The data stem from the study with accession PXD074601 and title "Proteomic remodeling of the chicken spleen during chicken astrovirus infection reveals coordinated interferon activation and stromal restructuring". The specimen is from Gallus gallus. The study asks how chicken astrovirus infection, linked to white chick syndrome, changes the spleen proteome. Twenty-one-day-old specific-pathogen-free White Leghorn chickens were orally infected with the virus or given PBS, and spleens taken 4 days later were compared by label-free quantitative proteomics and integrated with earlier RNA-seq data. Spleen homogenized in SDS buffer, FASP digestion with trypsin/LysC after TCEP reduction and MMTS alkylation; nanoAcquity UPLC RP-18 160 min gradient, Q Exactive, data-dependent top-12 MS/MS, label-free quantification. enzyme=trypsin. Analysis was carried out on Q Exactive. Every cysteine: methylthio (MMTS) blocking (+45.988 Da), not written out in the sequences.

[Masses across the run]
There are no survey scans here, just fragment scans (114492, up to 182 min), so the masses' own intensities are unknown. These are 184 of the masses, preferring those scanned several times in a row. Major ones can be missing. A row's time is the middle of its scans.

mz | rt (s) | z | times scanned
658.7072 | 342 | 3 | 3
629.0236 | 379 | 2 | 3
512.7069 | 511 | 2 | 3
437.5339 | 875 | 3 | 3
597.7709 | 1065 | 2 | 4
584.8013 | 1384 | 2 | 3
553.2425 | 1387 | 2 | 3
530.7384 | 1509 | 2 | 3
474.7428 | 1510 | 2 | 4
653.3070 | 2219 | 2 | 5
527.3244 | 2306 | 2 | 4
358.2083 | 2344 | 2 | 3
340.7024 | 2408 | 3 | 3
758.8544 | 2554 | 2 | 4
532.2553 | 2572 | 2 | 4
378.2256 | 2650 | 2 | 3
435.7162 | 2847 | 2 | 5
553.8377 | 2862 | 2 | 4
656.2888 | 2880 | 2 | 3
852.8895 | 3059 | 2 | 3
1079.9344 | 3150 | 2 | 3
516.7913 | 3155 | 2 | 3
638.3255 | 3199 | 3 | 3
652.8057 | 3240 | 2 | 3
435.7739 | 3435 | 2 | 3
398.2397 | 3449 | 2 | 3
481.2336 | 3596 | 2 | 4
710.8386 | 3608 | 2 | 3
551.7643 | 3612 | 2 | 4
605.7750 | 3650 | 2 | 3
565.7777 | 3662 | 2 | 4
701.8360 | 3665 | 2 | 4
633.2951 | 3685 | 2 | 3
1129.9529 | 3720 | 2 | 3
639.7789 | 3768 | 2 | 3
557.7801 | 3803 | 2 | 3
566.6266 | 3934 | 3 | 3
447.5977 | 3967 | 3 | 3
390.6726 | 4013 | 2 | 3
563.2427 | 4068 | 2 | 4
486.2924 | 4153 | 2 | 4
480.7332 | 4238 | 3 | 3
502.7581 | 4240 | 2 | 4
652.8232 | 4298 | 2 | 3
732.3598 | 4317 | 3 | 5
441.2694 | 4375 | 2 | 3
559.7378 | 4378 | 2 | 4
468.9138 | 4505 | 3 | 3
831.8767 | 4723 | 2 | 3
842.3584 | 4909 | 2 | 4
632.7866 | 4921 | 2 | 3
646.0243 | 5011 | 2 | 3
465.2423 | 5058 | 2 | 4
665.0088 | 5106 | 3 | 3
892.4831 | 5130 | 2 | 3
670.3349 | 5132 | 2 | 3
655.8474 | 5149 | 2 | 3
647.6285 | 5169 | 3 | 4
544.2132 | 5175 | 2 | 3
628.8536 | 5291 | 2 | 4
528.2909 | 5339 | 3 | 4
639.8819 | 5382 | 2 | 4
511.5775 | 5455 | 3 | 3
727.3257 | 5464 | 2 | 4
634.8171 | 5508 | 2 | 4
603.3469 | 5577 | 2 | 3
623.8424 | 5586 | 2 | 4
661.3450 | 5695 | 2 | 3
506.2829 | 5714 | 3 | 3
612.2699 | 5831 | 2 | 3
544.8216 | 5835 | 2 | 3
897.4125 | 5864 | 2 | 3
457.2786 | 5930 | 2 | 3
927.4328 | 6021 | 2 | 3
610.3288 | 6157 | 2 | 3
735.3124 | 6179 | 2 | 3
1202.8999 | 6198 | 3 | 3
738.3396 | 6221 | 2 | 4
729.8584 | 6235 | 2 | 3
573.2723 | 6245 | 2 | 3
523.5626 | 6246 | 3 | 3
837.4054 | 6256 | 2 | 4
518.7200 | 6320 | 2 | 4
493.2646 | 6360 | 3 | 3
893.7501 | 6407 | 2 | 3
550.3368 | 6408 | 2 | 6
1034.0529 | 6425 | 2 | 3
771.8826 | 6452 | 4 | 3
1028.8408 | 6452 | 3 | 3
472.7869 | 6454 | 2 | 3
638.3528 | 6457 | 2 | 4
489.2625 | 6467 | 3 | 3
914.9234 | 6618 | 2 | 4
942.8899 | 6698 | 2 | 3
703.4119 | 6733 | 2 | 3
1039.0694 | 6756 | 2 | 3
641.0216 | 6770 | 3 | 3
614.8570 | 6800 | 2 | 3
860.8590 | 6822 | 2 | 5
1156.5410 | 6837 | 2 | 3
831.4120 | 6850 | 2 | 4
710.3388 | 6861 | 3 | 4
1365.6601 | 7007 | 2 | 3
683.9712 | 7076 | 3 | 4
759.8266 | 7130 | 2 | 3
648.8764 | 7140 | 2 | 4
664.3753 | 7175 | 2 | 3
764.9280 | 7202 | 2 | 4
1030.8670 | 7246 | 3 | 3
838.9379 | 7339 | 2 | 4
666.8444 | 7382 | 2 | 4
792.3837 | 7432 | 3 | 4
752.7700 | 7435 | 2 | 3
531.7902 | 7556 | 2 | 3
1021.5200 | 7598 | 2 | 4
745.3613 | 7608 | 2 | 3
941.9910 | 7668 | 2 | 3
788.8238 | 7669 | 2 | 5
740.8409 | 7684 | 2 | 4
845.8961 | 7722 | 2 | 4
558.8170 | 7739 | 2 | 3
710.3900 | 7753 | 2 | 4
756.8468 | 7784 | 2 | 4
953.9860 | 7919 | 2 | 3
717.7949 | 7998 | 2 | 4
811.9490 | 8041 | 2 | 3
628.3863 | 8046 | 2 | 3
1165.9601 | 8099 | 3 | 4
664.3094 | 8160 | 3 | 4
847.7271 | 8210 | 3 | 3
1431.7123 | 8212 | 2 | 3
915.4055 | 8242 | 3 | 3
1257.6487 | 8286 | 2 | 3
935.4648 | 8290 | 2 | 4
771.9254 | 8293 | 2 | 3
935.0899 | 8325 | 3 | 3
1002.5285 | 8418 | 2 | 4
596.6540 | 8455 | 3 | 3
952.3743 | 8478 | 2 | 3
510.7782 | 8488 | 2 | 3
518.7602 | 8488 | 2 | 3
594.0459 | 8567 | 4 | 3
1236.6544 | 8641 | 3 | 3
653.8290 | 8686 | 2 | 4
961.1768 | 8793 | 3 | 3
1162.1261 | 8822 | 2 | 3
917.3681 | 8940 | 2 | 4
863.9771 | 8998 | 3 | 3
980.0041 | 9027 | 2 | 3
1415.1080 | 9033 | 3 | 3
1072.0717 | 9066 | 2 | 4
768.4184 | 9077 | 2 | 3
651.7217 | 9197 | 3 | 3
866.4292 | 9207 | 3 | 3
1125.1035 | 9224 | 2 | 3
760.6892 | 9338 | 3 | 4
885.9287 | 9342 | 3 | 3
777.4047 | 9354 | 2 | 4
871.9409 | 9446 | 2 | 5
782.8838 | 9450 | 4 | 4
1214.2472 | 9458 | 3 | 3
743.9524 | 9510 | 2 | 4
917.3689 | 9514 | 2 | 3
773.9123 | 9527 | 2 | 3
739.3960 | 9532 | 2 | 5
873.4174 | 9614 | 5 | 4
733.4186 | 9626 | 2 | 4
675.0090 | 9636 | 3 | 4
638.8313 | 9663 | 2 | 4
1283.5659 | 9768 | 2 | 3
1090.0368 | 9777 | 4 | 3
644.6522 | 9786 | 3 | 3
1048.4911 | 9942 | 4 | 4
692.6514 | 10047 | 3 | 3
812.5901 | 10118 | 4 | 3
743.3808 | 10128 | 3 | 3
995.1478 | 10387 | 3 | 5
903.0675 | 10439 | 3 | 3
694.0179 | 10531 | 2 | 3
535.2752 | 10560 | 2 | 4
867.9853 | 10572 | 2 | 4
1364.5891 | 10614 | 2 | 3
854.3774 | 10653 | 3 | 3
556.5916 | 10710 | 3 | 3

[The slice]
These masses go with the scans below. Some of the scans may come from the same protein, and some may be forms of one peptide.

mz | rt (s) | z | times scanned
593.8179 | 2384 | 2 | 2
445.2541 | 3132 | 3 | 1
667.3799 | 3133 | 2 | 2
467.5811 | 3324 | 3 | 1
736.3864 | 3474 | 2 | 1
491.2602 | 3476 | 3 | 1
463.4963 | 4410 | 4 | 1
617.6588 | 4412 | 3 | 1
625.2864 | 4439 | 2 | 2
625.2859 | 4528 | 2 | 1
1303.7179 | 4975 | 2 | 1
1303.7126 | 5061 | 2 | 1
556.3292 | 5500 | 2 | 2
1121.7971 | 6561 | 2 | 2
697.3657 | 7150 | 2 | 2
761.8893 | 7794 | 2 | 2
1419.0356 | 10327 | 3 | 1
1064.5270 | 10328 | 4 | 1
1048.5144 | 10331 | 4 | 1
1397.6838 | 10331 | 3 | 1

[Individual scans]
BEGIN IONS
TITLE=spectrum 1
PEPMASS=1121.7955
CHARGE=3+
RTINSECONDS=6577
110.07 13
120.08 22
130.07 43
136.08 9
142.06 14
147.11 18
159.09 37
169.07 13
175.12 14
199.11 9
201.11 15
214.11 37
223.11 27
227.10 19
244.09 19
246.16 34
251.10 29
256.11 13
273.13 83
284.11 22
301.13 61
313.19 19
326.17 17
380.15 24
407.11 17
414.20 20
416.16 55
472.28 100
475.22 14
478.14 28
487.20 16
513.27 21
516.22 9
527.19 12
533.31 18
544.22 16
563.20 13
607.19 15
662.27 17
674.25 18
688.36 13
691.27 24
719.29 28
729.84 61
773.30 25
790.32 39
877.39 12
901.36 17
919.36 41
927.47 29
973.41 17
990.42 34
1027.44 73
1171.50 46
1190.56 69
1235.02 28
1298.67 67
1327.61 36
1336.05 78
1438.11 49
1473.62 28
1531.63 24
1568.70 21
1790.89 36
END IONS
Plausible peptides:
- NWDAGFGGSGASSNPCSETYHGPYANSEPEVK via the M+2 peak (prob. 90%)
Peak annotations: 147.11 y1, 472.28 y4, 688.36 y6, 1190.56 y11, 1027.44 y18²⁺, 1171.50 y21²⁺, 1336.05 y26²⁺, 1438.11 y28²⁺, 1473.62 y29²⁺, 301.13 b2, 416.16 b3, 487.20 b4, 544.22 b5, 284.11 b2-NH3, 527.19 b5-NH3, 674.25 b6-NH3, 273.13 a2, 516.22 a5, 199.11 internal-EP-CO, 227.10 internal-EP, 244.09 internal-DAG, 326.17 internal-PEV, 110.07 imm H, 120.08 imm F, 136.08 imm Y, 159.09 imm W

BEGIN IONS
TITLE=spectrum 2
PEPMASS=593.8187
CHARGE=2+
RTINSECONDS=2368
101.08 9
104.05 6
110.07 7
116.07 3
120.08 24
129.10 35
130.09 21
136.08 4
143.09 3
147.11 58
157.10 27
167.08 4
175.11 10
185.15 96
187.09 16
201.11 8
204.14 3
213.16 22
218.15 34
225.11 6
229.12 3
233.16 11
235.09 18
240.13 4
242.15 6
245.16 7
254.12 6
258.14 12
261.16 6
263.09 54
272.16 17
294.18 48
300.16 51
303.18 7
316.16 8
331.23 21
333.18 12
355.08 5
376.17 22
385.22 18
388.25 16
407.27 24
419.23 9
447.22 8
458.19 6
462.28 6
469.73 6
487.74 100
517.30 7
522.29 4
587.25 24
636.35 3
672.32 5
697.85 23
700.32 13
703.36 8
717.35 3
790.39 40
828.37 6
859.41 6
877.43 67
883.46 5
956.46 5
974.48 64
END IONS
Plausible peptides:
- IVPSSDAELQK (prob. 99%)
Peak annotations: 147.11 y1, 517.30 y4, 703.36 y6, 790.39 y7, 877.43 y8, 974.48 y9, 487.74 y9²⁺, 213.16 b2, 130.09 y1-NH3, 859.41 y8-H2O, 956.46 y9-H2O, 458.19 internal-PSSDA

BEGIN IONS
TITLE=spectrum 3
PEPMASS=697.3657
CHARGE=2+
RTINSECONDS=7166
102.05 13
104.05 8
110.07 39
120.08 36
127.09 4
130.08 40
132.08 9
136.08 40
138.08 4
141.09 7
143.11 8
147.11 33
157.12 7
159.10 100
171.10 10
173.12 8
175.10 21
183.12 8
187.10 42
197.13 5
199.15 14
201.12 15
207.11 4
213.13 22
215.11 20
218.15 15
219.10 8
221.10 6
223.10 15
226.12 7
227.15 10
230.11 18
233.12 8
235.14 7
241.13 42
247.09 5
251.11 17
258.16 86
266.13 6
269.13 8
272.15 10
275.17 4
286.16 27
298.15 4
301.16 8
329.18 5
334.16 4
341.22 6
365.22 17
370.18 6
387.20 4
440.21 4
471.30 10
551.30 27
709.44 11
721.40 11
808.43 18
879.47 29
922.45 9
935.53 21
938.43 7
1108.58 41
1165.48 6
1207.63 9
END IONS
Plausible peptides:
- WVTQASGIWFAK (prob. 99%)
Peak annotations: 147.11 y1, 218.15 y2, 365.22 y3, 551.30 y4, 721.40 y6, 808.43 y7, 879.47 y8, 1108.58 y10, 1207.63 y11, 286.16 b2, 387.20 b3, 201.12 y2-NH3, 258.16 a2, 329.18 internal-VTQ, 120.08 imm F

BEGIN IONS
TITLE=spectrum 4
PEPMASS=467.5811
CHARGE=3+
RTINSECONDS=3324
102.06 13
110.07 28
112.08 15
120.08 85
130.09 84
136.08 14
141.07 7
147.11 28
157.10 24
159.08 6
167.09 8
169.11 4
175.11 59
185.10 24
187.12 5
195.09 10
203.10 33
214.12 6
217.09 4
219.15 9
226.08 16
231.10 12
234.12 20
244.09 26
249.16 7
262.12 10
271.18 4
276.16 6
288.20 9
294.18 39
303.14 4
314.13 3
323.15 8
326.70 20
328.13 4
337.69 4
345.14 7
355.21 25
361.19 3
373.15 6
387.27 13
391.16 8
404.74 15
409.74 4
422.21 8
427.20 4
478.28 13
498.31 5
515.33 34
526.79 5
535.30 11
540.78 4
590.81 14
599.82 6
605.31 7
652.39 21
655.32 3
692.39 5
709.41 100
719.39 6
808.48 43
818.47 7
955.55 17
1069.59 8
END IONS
Plausible peptides:
- TTENFVGHQVLR (prob. 99%)
Peak annotations: 288.20 y2, 387.27 y3, 515.33 y4, 652.39 y5, 326.70 y5²⁺, 709.41 y6, 355.21 y6²⁺, 808.48 y7, 404.74 y7²⁺, 955.55 y8, 478.28 y8²⁺, 1069.59 y9, 535.30 y9²⁺, 599.82 y10²⁺, 203.10 b2, 271.18 y2-NH3, 498.31 y4-NH3, 692.39 y6-NH3, 526.79 y9-NH3²⁺, 590.81 y10-H2O²⁺, 314.13 b3-H2O, 157.10 internal-VG, 195.09 internal-GH, 226.08 internal-EN-H2O, 231.10 internal-TE, 234.12 internal-NF-CO, 244.09 internal-EN, 262.12 internal-NF, 323.15 internal-GHQ, 345.14 internal-TEN, 361.19 internal-NFV, 373.15 internal-ENF-H2O, 391.16 internal-ENF, 422.21 internal-VGHQ, 102.06 imm E, 110.07 imm H, 120.08 imm F

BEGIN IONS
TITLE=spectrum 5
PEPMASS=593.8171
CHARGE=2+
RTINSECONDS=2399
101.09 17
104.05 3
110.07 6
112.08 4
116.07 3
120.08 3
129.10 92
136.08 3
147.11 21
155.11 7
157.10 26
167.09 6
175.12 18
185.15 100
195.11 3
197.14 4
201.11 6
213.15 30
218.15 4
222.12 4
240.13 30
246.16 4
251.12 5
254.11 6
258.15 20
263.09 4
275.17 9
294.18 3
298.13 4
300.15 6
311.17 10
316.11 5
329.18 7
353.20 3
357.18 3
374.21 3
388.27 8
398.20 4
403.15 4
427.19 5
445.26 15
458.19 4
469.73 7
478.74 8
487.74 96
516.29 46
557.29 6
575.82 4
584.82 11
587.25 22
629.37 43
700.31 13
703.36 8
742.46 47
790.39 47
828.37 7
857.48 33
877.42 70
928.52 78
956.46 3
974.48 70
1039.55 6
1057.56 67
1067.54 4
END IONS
Same precursor as scan 2. The peaks in common include that scan's y1, y6, y7, y8, y9 and y9²⁺.
Plausible peptides:
- IVPSSDAELQK (prob. 98%)
Peak annotations: 147.11 y1, 275.17 y2, 703.36 y6, 790.39 y7, 877.42 y8, 974.48 y9, 487.74 y9²⁺, 129.10 y1-H2O, 258.15 y2-NH3, 956.46 y9-H2O, 478.74 y9-H2O²⁺, 316.11 internal-DAE, 403.15 internal-SDAE, 458.19 internal-PSSDA
Likely interfering peptide: KEADLLAAQAR, charge 2, m/z 593.33; its peaks: 175.12 y1, 246.16 y2, 329.18 b3, 374.21 y3, 516.29 y5, 557.29 b5, 629.37 y6, 742.46 y7, 857.48 y8, 928.52 y9, 1057.56 y10

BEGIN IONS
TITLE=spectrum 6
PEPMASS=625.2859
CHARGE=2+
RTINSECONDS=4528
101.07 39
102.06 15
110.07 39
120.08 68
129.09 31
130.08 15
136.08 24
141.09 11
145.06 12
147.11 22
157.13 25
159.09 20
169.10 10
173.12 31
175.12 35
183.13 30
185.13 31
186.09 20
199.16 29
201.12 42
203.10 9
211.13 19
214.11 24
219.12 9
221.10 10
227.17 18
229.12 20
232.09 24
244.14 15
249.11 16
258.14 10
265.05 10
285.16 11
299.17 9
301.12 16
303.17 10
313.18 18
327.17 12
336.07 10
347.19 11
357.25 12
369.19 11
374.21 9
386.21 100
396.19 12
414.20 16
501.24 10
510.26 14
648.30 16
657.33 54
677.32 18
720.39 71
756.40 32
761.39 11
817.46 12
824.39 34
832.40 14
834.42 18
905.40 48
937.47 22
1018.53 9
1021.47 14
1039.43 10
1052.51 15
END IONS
Plausible peptides:
- SGSLCVGVDPNR (prob. 99%)
Peak annotations: 175.12 y1, 386.21 y3, 501.24 y4, 657.33 y6, 756.40 y7, 905.40 y8, 145.06 b2, 232.09 b3, 369.19 y3-NH3, 258.14 internal-GSL

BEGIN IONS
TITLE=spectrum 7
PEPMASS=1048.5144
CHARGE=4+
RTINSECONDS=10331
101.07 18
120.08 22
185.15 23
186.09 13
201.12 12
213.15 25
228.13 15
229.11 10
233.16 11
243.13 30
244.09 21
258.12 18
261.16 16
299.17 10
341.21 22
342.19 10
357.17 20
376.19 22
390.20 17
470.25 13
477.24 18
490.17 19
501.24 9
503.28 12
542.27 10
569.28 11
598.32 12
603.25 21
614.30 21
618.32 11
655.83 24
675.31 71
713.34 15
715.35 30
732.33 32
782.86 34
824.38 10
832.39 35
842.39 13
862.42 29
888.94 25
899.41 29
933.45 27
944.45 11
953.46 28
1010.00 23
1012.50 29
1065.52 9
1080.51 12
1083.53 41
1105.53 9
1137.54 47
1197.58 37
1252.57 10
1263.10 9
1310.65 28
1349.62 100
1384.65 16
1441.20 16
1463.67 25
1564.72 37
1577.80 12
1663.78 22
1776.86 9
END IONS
Plausible peptides:
- IVQEQDEGLANILDQMDIFLEIVTNPDGFAFTHTSNR (prob. 99%)
Peak annotations: 477.24 y4, 614.30 y5, 715.35 y6, 862.42 y7, 933.45 y8, 1137.54 y10, 569.28 y10²⁺, 1252.57 y11, 1349.62 y12, 675.31 y12²⁺, 1463.67 y13, 732.33 y13²⁺, 1564.72 y14, 782.86 y14²⁺, 1663.78 y15, 832.39 y15²⁺, 1776.86 y16, 888.94 y16²⁺, 953.46 y17²⁺, 1010.00 y18²⁺, 1263.10 y22²⁺, 1384.65 y24²⁺, 1441.20 y25²⁺, 598.32 b5, 713.34 b6, 842.39 b7, 899.41 b8, 1012.50 b9, 1083.53 b10, 1197.58 b11, 1310.65 b12, 944.45 y17-H2O²⁺, 824.38 b7-H2O, 1065.52 b10-H2O, 186.09 internal-AN, 201.12 internal-VT, 233.16 internal-IF-CO, 244.09 internal-QD, 261.16 internal-IF, 376.19 internal-DIF, 390.20 internal-FLE, 101.07 imm Q, 120.08 imm F

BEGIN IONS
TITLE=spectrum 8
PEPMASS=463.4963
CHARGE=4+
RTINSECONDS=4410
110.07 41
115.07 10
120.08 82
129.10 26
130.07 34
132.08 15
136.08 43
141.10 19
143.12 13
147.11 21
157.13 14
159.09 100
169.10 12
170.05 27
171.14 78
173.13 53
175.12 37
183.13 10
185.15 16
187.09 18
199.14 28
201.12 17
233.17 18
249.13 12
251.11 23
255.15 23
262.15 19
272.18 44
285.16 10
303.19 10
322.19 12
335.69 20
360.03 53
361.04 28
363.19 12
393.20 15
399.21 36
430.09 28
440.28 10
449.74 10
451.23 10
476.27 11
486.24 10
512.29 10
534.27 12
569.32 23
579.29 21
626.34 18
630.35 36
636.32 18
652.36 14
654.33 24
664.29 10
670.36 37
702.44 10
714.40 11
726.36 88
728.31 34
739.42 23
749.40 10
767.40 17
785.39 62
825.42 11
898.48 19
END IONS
Plausible peptides:
- GGTNRPAIWIDTGIHSR (prob. 99%)
Peak annotations: 175.12 y1, 262.15 y2, 399.21 y3, 512.29 y4, 569.32 y5, 285.16 y5²⁺, 670.36 y6, 335.69 y6²⁺, 785.39 y7, 393.20 y7²⁺, 898.48 y8, 449.74 y8²⁺, 486.24 b5, 654.33 b7, 534.27 y9-NH3²⁺, 626.34 y11-NH3²⁺, 636.32 b7-H2O, 749.40 b8-H2O, 110.07 imm H, 159.09 imm W

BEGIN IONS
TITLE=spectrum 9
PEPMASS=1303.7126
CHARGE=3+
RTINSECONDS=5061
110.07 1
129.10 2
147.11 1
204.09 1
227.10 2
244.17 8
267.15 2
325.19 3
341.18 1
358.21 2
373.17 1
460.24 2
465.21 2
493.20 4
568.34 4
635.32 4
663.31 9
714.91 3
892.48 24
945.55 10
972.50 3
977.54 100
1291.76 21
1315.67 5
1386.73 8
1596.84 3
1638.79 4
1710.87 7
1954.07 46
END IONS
Plausible peptides: not identified

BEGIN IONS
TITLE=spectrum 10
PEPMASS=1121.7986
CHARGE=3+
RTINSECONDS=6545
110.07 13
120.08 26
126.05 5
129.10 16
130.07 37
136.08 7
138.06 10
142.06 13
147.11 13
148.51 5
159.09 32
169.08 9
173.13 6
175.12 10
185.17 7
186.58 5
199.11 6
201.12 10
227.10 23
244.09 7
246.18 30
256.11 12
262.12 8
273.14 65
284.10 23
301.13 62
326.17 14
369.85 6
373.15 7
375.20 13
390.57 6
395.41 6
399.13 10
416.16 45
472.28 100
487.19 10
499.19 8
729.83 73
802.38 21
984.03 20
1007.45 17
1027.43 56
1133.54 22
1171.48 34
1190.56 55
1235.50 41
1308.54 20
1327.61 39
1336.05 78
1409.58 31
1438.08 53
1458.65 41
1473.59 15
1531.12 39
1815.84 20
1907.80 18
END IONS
Plausible peptides:
- NWDAGFGGSGASSNPCSETYHGPYANSEPEVK via the M+2 peak (prob. 90%)
Peak annotations: 147.11 y1, 246.18 y2, 472.28 y4, 802.38 y7, 1133.54 y10, 1190.56 y11, 1327.61 y12, 1027.43 y18²⁺, 1171.48 y21²⁺, 1235.50 y23²⁺, 1336.05 y26²⁺, 1409.58 y27²⁺, 1438.08 y28²⁺, 1473.59 y29²⁺, 1531.12 y30²⁺, 301.13 b2, 416.16 b3, 487.19 b4, 1308.54 b14, 129.10 y1-H2O, 284.10 b2-NH3, 399.13 b3-NH3, 273.14 a2, 199.11 internal-EP-CO, 227.10 internal-EP, 244.09 internal-DAG, 262.12 internal-GFG, 326.17 internal-PEV, 373.15 internal-WDA, 110.07 imm H, 120.08 imm F, 136.08 imm Y, 159.09 imm W

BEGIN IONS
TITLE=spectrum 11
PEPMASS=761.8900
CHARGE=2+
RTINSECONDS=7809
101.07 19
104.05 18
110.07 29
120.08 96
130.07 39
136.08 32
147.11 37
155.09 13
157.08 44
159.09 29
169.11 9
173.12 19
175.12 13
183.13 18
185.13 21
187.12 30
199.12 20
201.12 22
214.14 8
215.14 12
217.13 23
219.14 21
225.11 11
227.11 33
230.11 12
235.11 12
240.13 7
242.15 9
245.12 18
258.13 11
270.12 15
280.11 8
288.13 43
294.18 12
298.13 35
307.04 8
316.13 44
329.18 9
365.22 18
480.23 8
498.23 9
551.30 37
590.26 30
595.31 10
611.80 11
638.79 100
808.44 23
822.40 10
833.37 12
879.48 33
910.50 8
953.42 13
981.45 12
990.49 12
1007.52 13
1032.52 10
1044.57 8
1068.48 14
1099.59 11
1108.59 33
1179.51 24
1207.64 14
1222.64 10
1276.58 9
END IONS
Relative to scan 3, this peptide measures about 129.05 Da heavier. Shared peaks include scan 3's y1, y3, y4, y7, y8, y10 and y11.
Plausible peptides:
- EWVTQASGIWFAK (prob. 99%)
Peak annotations: 147.11 y1, 365.22 y3, 551.30 y4, 808.44 y7, 879.48 y8, 1007.52 y9, 1108.59 y10, 1207.64 y11, 316.13 b2, 201.12 y2-NH3, 990.49 y9-NH3, 595.31 y11-H2O²⁺, 498.23 b4-H2O, 288.13 a2, 329.18 internal-VTQ, 120.08 imm F, 159.09 imm W

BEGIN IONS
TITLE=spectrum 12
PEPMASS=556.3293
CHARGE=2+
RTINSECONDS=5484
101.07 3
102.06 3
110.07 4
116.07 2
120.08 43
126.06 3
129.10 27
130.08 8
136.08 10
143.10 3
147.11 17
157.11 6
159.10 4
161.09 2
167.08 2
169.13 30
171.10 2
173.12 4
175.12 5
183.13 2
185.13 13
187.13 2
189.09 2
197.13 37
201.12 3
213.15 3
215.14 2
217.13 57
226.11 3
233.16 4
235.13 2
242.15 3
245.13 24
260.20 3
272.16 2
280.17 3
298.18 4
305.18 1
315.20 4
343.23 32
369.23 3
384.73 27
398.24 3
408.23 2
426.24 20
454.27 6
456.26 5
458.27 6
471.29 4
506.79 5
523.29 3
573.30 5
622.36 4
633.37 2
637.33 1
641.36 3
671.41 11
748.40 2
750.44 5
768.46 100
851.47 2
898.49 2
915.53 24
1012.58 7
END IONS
Plausible peptides:
- VPFPSLQPVK (prob. 99%)
Peak annotations: 147.11 y1, 343.23 y3, 471.29 y4, 671.41 y6, 768.46 y7, 384.73 y7²⁺, 915.53 y8, 458.27 y8²⁺, 1012.58 y9, 506.79 y9²⁺, 197.13 b2, 641.36 b6, 454.27 y4-NH3, 169.13 a2, 217.13 internal-PF-CO, 242.15 internal-LQ, 245.13 internal-PF, 280.17 internal-PSL-H2O, 298.18 internal-PSL, 426.24 internal-PSLQ, 523.29 internal-PSLQP, 622.36 internal-PSLQPV, 101.07 imm Q, 120.08 imm F

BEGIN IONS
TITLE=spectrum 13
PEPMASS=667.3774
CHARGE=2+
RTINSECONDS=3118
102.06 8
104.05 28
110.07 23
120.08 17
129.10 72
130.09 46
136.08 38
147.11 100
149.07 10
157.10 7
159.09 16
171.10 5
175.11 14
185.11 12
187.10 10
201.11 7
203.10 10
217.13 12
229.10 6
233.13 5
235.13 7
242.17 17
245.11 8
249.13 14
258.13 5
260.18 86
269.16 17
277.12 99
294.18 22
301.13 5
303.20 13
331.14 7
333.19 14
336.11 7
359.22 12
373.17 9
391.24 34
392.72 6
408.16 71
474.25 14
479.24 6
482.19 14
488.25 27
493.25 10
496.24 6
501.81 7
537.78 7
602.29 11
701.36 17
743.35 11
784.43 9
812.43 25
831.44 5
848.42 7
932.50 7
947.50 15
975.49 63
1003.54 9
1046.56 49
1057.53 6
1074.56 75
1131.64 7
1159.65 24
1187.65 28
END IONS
Plausible peptides:
- TTENRPIYVLK (prob. 99%)
Peak annotations: 147.11 y1, 501.81 y8²⁺, 1131.64 y9, 203.10 b2, 602.29 b5, 812.43 b7, 975.49 b8, 488.25 b8²⁺, 1074.56 b9, 537.78 b9²⁺, 1187.65 b10, 130.09 y1-NH3, 479.24 b8-H2O²⁺, 1057.53 b9-NH3, 784.43 a7, 947.50 a8, 1046.56 a9, 1159.65 a10, 102.06 imm E, 136.08 imm Y

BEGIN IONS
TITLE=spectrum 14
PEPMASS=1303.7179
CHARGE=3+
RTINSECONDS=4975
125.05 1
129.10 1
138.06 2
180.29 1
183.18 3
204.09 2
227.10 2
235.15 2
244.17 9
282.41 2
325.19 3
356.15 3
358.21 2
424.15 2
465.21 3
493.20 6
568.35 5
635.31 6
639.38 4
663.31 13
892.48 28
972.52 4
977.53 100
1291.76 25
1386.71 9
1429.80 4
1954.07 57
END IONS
Plausible peptides: unidentified

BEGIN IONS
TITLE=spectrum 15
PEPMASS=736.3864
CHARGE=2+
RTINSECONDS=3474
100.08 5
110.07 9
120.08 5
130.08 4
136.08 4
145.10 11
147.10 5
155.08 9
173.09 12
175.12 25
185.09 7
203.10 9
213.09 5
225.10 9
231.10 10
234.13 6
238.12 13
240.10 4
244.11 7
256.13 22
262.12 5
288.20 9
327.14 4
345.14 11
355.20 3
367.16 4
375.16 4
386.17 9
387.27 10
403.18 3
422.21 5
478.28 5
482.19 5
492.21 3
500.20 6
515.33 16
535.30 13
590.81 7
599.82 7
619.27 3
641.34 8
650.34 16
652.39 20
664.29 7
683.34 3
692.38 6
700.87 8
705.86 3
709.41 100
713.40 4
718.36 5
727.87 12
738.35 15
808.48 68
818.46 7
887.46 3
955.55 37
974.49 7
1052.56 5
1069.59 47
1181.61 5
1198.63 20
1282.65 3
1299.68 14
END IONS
Compared with scan 4, the neutral mass is about 71.04 Da heavier. The peaks in common include scan 4's y5, y6, y7, y8, y8²⁺, y9, y9²⁺ and y10²⁺.
Plausible peptides:
- ATTENFVGHQVLR (prob. 99%)
Peak annotations: 175.12 y1, 288.20 y2, 515.33 y4, 652.39 y5, 709.41 y6, 808.48 y7, 955.55 y8, 478.28 y8²⁺, 1069.59 y9, 535.30 y9²⁺, 1198.63 y10, 599.82 y10²⁺, 1299.68 y11, 650.34 y11²⁺, 700.87 y12²⁺, 173.09 b2, 403.18 b4, 664.29 b6, 692.38 y6-NH3, 1052.56 y9-NH3, 1181.61 y10-NH3, 590.81 y10-H2O²⁺, 1282.65 y11-NH3, 641.34 y11-H2O²⁺, 256.13 b3-H2O, 500.20 b5-NH3, 145.10 a2, 727.87 precursor-NH3²⁺, 185.09 internal-TT-H2O, 203.10 internal-TT, 231.10 internal-TE, 234.13 internal-NF-CO, 262.12 internal-NF, 345.14 internal-TEN, 422.21 internal-VGHQ, 492.21 internal-TENF, 120.08 imm F

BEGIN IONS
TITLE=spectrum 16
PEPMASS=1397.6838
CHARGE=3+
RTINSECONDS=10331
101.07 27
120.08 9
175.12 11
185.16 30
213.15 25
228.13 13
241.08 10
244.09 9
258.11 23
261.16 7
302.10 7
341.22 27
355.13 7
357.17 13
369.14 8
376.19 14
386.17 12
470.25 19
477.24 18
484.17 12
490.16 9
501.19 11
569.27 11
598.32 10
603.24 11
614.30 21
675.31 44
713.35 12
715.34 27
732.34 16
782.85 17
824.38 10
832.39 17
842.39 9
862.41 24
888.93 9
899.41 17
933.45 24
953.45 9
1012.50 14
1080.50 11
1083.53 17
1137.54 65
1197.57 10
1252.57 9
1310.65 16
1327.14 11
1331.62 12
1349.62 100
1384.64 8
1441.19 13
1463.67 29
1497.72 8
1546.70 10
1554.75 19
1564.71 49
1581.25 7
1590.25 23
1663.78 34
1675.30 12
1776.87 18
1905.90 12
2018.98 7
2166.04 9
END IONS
Same neutral mass as scan 7, in a different charge state and at about the same time. Recurring here: that scan's y14²⁺, y15, y15²⁺, y16, y16²⁺, y17²⁺, y24²⁺ and y25²⁺.
Plausible peptides:
- IVQEQDEGLANILDQMDIFLEIVTNPDGFAFTHTSNR (prob. 99%)
Peak annotations: 175.12 y1, 376.19 y3, 477.24 y4, 614.30 y5, 715.34 y6, 862.41 y7, 933.45 y8, 1080.50 y9, 1137.54 y10, 569.27 y10²⁺, 1252.57 y11, 1349.62 y12, 675.31 y12²⁺, 1463.67 y13, 732.34 y13²⁺, 1564.71 y14, 782.85 y14²⁺, 1663.78 y15, 832.39 y15²⁺, 1776.87 y16, 888.93 y16²⁺, 1905.90 y17, 953.45 y17²⁺, 2018.98 y18, 2166.04 y19, 1327.14 y23²⁺, 1384.64 y24²⁺, 1441.19 y25²⁺, 1497.72 y26²⁺, 1554.75 y27²⁺, 1590.25 y28²⁺, 341.22 b3, 470.25 b4, 598.32 b5, 713.35 b6, 842.39 b7, 899.41 b8, 1012.50 b9, 1083.53 b10, 1197.57 b11, 1310.65 b12, 1331.62 y12-H2O, 1546.70 y14-H2O, 1581.25 y28-H2O²⁺, 824.38 b7-H2O, 228.13 internal-VQ, 244.09 internal-QD, 258.11 internal-QE, 261.16 internal-IF, 386.17 internal-QEQ, 490.16 internal-DQMD, 501.19 internal-QEQD, 120.08 imm F

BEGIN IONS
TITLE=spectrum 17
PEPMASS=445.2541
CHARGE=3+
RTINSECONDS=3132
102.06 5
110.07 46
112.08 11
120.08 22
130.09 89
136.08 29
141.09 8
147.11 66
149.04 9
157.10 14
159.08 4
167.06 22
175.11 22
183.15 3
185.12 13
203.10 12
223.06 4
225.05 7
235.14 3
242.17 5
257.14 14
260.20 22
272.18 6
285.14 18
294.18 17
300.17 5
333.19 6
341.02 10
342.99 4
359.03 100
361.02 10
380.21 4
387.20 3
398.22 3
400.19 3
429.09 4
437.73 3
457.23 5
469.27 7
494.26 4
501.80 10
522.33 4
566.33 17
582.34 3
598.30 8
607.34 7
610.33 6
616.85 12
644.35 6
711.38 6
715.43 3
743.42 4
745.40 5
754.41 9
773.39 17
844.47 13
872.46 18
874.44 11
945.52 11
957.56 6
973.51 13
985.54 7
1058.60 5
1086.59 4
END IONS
The same neutral mass as scan 13, at another charge and at about the same time. The peaks in common include scan 13's b2, y1 and y8²⁺.
Plausible peptides:
- TTENRPIYVLK (prob. 99%)
Peak annotations: 147.11 y1, 260.20 y2, 522.33 y4, 501.80 y8²⁺, 566.33 y9²⁺, 616.85 y10²⁺, 203.10 b2, 130.09 y1-NH3, 175.11 a2, 400.19 internal-ENR, 102.06 imm E, 136.08 imm Y

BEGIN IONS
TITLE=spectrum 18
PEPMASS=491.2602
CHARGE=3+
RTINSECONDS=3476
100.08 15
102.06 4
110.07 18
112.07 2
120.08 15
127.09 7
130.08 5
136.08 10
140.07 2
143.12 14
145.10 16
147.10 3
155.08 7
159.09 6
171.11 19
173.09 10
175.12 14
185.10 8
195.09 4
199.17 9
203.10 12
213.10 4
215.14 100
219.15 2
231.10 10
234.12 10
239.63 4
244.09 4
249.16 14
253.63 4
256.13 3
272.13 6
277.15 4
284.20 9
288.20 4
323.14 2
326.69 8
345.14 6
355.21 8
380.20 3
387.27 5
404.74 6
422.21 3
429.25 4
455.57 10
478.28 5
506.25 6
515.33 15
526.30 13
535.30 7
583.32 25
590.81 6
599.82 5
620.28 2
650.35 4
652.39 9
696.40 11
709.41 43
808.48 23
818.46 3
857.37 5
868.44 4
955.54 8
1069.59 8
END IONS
The same neutral mass as scan 15, in a different charge state and at about the same time. Shared peaks include that scan's y6, y7, y8, y8²⁺, y9, y9²⁺, y10²⁺ and y11²⁺.
Plausible peptides:
- ATTENFVGHQVLR (prob. 99%)
Peak annotations: 175.12 y1, 288.20 y2, 387.27 y3, 515.33 y4, 652.39 y5, 326.69 y5²⁺, 709.41 y6, 355.21 y6²⁺, 808.48 y7, 404.74 y7²⁺, 955.54 y8, 478.28 y8²⁺, 1069.59 y9, 535.30 y9²⁺, 599.82 y10²⁺, 650.35 y11²⁺, 173.09 b2, 590.81 y10-H2O²⁺, 155.08 b2-H2O, 256.13 b3-H2O, 145.10 a2, 345.14 internal-TEN, 422.21 internal-VGHQ, 102.06 imm E, 110.07 imm H, 120.08 imm F

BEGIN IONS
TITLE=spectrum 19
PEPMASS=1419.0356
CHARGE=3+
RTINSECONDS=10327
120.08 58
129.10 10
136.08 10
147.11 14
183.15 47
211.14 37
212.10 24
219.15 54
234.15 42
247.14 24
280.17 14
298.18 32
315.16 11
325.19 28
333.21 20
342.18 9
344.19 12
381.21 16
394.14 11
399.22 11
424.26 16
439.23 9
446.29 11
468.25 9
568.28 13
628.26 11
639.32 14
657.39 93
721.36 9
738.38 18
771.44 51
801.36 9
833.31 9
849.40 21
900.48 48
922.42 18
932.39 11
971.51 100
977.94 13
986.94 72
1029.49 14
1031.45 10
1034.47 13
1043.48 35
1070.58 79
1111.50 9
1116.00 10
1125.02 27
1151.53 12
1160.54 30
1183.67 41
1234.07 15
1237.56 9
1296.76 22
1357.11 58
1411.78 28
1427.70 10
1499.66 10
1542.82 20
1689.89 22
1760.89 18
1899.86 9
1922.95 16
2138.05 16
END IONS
Plausible peptides:
- FVPLSTSTFDYTSYHTLEEIYAFMDLLVAENPNLVSK (prob. 90%)
Peak annotations: 147.11 y1, 234.15 y2, 333.21 y3, 446.29 y4, 657.39 y6, 771.44 y7, 900.48 y8, 971.51 y9, 1070.58 y10, 1183.67 y11, 1296.76 y12, 1411.78 y13, 1542.82 y14, 1689.89 y15, 344.19 b3, 129.10 y1-H2O, 219.15 a2, 212.10 internal-NP, 280.17 internal-PLS-H2O, 298.18 internal-PLS, 325.19 internal-PNL, 394.14 internal-FMD, 399.22 internal-PLST, 424.26 internal-PNLV, 439.23 internal-NPNL, 120.08 imm F, 136.08 imm Y

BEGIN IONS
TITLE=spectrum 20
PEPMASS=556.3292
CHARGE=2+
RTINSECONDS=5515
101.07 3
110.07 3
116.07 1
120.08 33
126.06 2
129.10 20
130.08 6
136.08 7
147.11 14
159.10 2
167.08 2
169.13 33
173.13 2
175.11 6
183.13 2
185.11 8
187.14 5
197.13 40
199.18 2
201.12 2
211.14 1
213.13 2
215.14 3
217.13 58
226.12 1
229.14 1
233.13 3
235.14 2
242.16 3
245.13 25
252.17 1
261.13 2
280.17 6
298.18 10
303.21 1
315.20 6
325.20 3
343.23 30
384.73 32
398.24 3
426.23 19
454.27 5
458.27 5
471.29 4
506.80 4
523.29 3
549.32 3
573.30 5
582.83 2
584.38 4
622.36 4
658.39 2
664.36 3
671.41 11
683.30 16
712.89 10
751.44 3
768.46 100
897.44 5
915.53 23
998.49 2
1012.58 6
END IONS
Same precursor as scan 12. Shared peaks include that scan's y4, y6, y7, y7²⁺, y8, y8²⁺, y9 and y9²⁺.
Plausible peptides:
- VPFPSLQPVK (prob. 99%)
Peak annotations: 147.11 y1, 343.23 y3, 471.29 y4, 584.38 y5, 671.41 y6, 768.46 y7, 384.73 y7²⁺, 915.53 y8, 458.27 y8²⁺, 1012.58 y9, 506.80 y9²⁺, 197.13 b2, 129.10 y1-H2O, 454.27 y4-NH3, 751.44 y7-NH3, 169.13 a2, 173.13 internal-SL-CO, 201.12 internal-SL, 217.13 internal-PF-CO, 226.12 internal-QP, 245.13 internal-PF, 280.17 internal-PSL-H2O, 298.18 internal-PSL, 426.23 internal-PSLQ, 523.29 internal-PSLQP, 622.36 internal-PSLQPV, 101.07 imm Q, 120.08 imm F

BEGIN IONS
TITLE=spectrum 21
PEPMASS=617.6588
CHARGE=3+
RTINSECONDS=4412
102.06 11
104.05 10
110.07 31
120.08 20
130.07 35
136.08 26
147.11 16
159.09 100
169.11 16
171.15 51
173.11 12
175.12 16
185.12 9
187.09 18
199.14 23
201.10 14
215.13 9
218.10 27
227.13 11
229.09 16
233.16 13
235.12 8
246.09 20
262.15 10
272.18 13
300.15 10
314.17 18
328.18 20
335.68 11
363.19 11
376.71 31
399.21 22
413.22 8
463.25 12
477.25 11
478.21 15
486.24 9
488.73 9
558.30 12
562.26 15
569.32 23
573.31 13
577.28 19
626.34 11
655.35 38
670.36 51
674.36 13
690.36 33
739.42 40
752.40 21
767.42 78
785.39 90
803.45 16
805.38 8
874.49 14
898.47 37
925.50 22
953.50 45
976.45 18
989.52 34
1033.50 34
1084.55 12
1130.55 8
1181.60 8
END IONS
Same neutral mass as scan 8, at another charge and at about the same time. Recurring here: that scan's y1, y2, y3, y5, y6, y6²⁺, y7 and y8.
Plausible peptides:
- GGTNRPAIWIDTGIHSR (prob. 99%)
Peak annotations: 175.12 y1, 262.15 y2, 399.21 y3, 569.32 y5, 670.36 y6, 335.68 y6²⁺, 785.39 y7, 898.47 y8, 1084.55 y9, 486.24 b5, 767.42 b8, 953.50 b9, 477.25 b9²⁺, 1181.60 b11, 674.36 y12-H2O²⁺, 739.42 a8, 925.50 a9, 110.07 imm H, 159.09 imm W

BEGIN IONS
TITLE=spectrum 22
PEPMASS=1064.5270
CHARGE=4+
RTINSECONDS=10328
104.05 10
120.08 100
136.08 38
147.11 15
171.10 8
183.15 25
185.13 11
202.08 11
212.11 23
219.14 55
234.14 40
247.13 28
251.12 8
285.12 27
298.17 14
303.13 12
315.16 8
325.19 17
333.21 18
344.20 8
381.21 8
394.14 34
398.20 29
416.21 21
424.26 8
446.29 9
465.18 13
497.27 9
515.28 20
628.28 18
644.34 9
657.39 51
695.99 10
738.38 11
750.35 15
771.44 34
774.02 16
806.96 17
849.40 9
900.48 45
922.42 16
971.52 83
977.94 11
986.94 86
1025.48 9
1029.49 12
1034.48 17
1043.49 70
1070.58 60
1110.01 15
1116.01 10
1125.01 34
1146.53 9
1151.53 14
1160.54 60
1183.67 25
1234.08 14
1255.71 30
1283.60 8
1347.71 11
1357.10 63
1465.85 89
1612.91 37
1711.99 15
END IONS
Same neutral mass as scan 19, in a different charge state and at about the same time. Shared peaks include that scan's y3, y4, y6, y7, y8, y9, y10 and y11.
Plausible peptides:
- FVPLSTSTFDYTSYHTLEEIYAFMDLLVAENPNLVSK (prob. 90%)
Peak annotations: 147.11 y1, 234.14 y2, 333.21 y3, 446.29 y4, 657.39 y6, 771.44 y7, 900.48 y8, 971.52 y9, 1070.58 y10, 1183.67 y11, 344.20 b3, 1110.01 b19²⁺, 1283.60 b22²⁺, 298.17 internal-PLS, 325.19 internal-PNL, 394.14 internal-FMD, 465.18 internal-AFMD, 104.05 imm M, 120.08 imm F, 136.08 imm Y

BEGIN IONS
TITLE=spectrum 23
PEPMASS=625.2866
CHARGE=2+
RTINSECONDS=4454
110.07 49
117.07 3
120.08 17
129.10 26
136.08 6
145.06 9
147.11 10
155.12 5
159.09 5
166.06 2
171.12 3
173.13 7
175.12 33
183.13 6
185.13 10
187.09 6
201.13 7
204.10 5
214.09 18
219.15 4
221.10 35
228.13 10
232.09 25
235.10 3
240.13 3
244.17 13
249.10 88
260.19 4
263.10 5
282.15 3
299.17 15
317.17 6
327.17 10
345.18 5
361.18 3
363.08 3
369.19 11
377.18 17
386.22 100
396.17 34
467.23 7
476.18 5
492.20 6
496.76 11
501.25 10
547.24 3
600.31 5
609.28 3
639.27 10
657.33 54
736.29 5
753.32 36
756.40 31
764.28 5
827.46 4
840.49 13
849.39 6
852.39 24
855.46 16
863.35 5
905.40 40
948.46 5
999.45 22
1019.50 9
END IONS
Same precursor as scan 6. Recurring here: that scan's b2, b3, y1, y3, y4, y6, y7 and y8.
Plausible peptides:
- SGSLCVGVDPNR (prob. 99%)
Peak annotations: 175.12 y1, 386.22 y3, 501.25 y4, 600.31 y5, 657.33 y6, 756.40 y7, 905.40 y8, 145.06 b2, 232.09 b3, 345.18 b4, 369.19 y3-NH3, 327.17 b4-H2O, 117.07 a2, 204.10 a3

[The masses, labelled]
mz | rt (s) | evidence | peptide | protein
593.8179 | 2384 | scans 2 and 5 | IVPSSDAELQK | CPA1
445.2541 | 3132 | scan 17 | TTENRPIYVLK | CPA1
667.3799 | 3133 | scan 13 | TTENRPIYVLK | CPA1
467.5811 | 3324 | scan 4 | TTENFVGHQVLR | CPA1
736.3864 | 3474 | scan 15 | ATTENFVGHQVLR | CPA1
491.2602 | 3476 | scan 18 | ATTENFVGHQVLR | CPA1
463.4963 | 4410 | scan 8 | GGTNRPAIWIDTGIHSR | CPA1
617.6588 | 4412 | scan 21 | GGTNRPAIWIDTGIHSR | CPA1
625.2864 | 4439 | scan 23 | SGSLCVGVDPNR | CPA1
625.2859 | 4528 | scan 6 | SGSLCVGVDPNR | CPA1
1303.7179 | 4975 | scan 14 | no label | -
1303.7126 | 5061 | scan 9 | no label | -
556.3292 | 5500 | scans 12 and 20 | VPFPSLQPVK | CPA1
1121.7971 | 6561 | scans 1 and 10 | NWDAGFGGSGASSNPCSETYHGPYANSEPEVK via the M+2 peak | CPA1
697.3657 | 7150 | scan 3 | WVTQASGIWFAK | CPA1
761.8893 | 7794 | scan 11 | EWVTQASGIWFAK | CPA1
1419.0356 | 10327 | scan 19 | FVPLSTSTFDYTSYHTLEEIYAFMDLLVAENPNLVSK | CPA1
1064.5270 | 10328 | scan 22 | FVPLSTSTFDYTSYHTLEEIYAFMDLLVAENPNLVSK | CPA1
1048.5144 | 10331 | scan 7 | IVQEQDEGLANILDQMDIFLEIVTNPDGFAFTHTSNR | CPA1
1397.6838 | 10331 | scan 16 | IVQEQDEGLANILDQMDIFLEIVTNPDGFAFTHTSNR | CPA1

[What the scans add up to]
- Scans 1, 2, 3, 4, 5, 6, 7, 8, 10, 11, 12, 13, 15, 16, 17, 18, 19, 20, 21, 22 and 23: 12 peptides of Carboxypeptidase A1 (CPA1, F6UZI0). These scans cover residues 32-55, 84-93, 127-163, 169-179, 183-212, 214-250 and 260-303 of its 435 residues.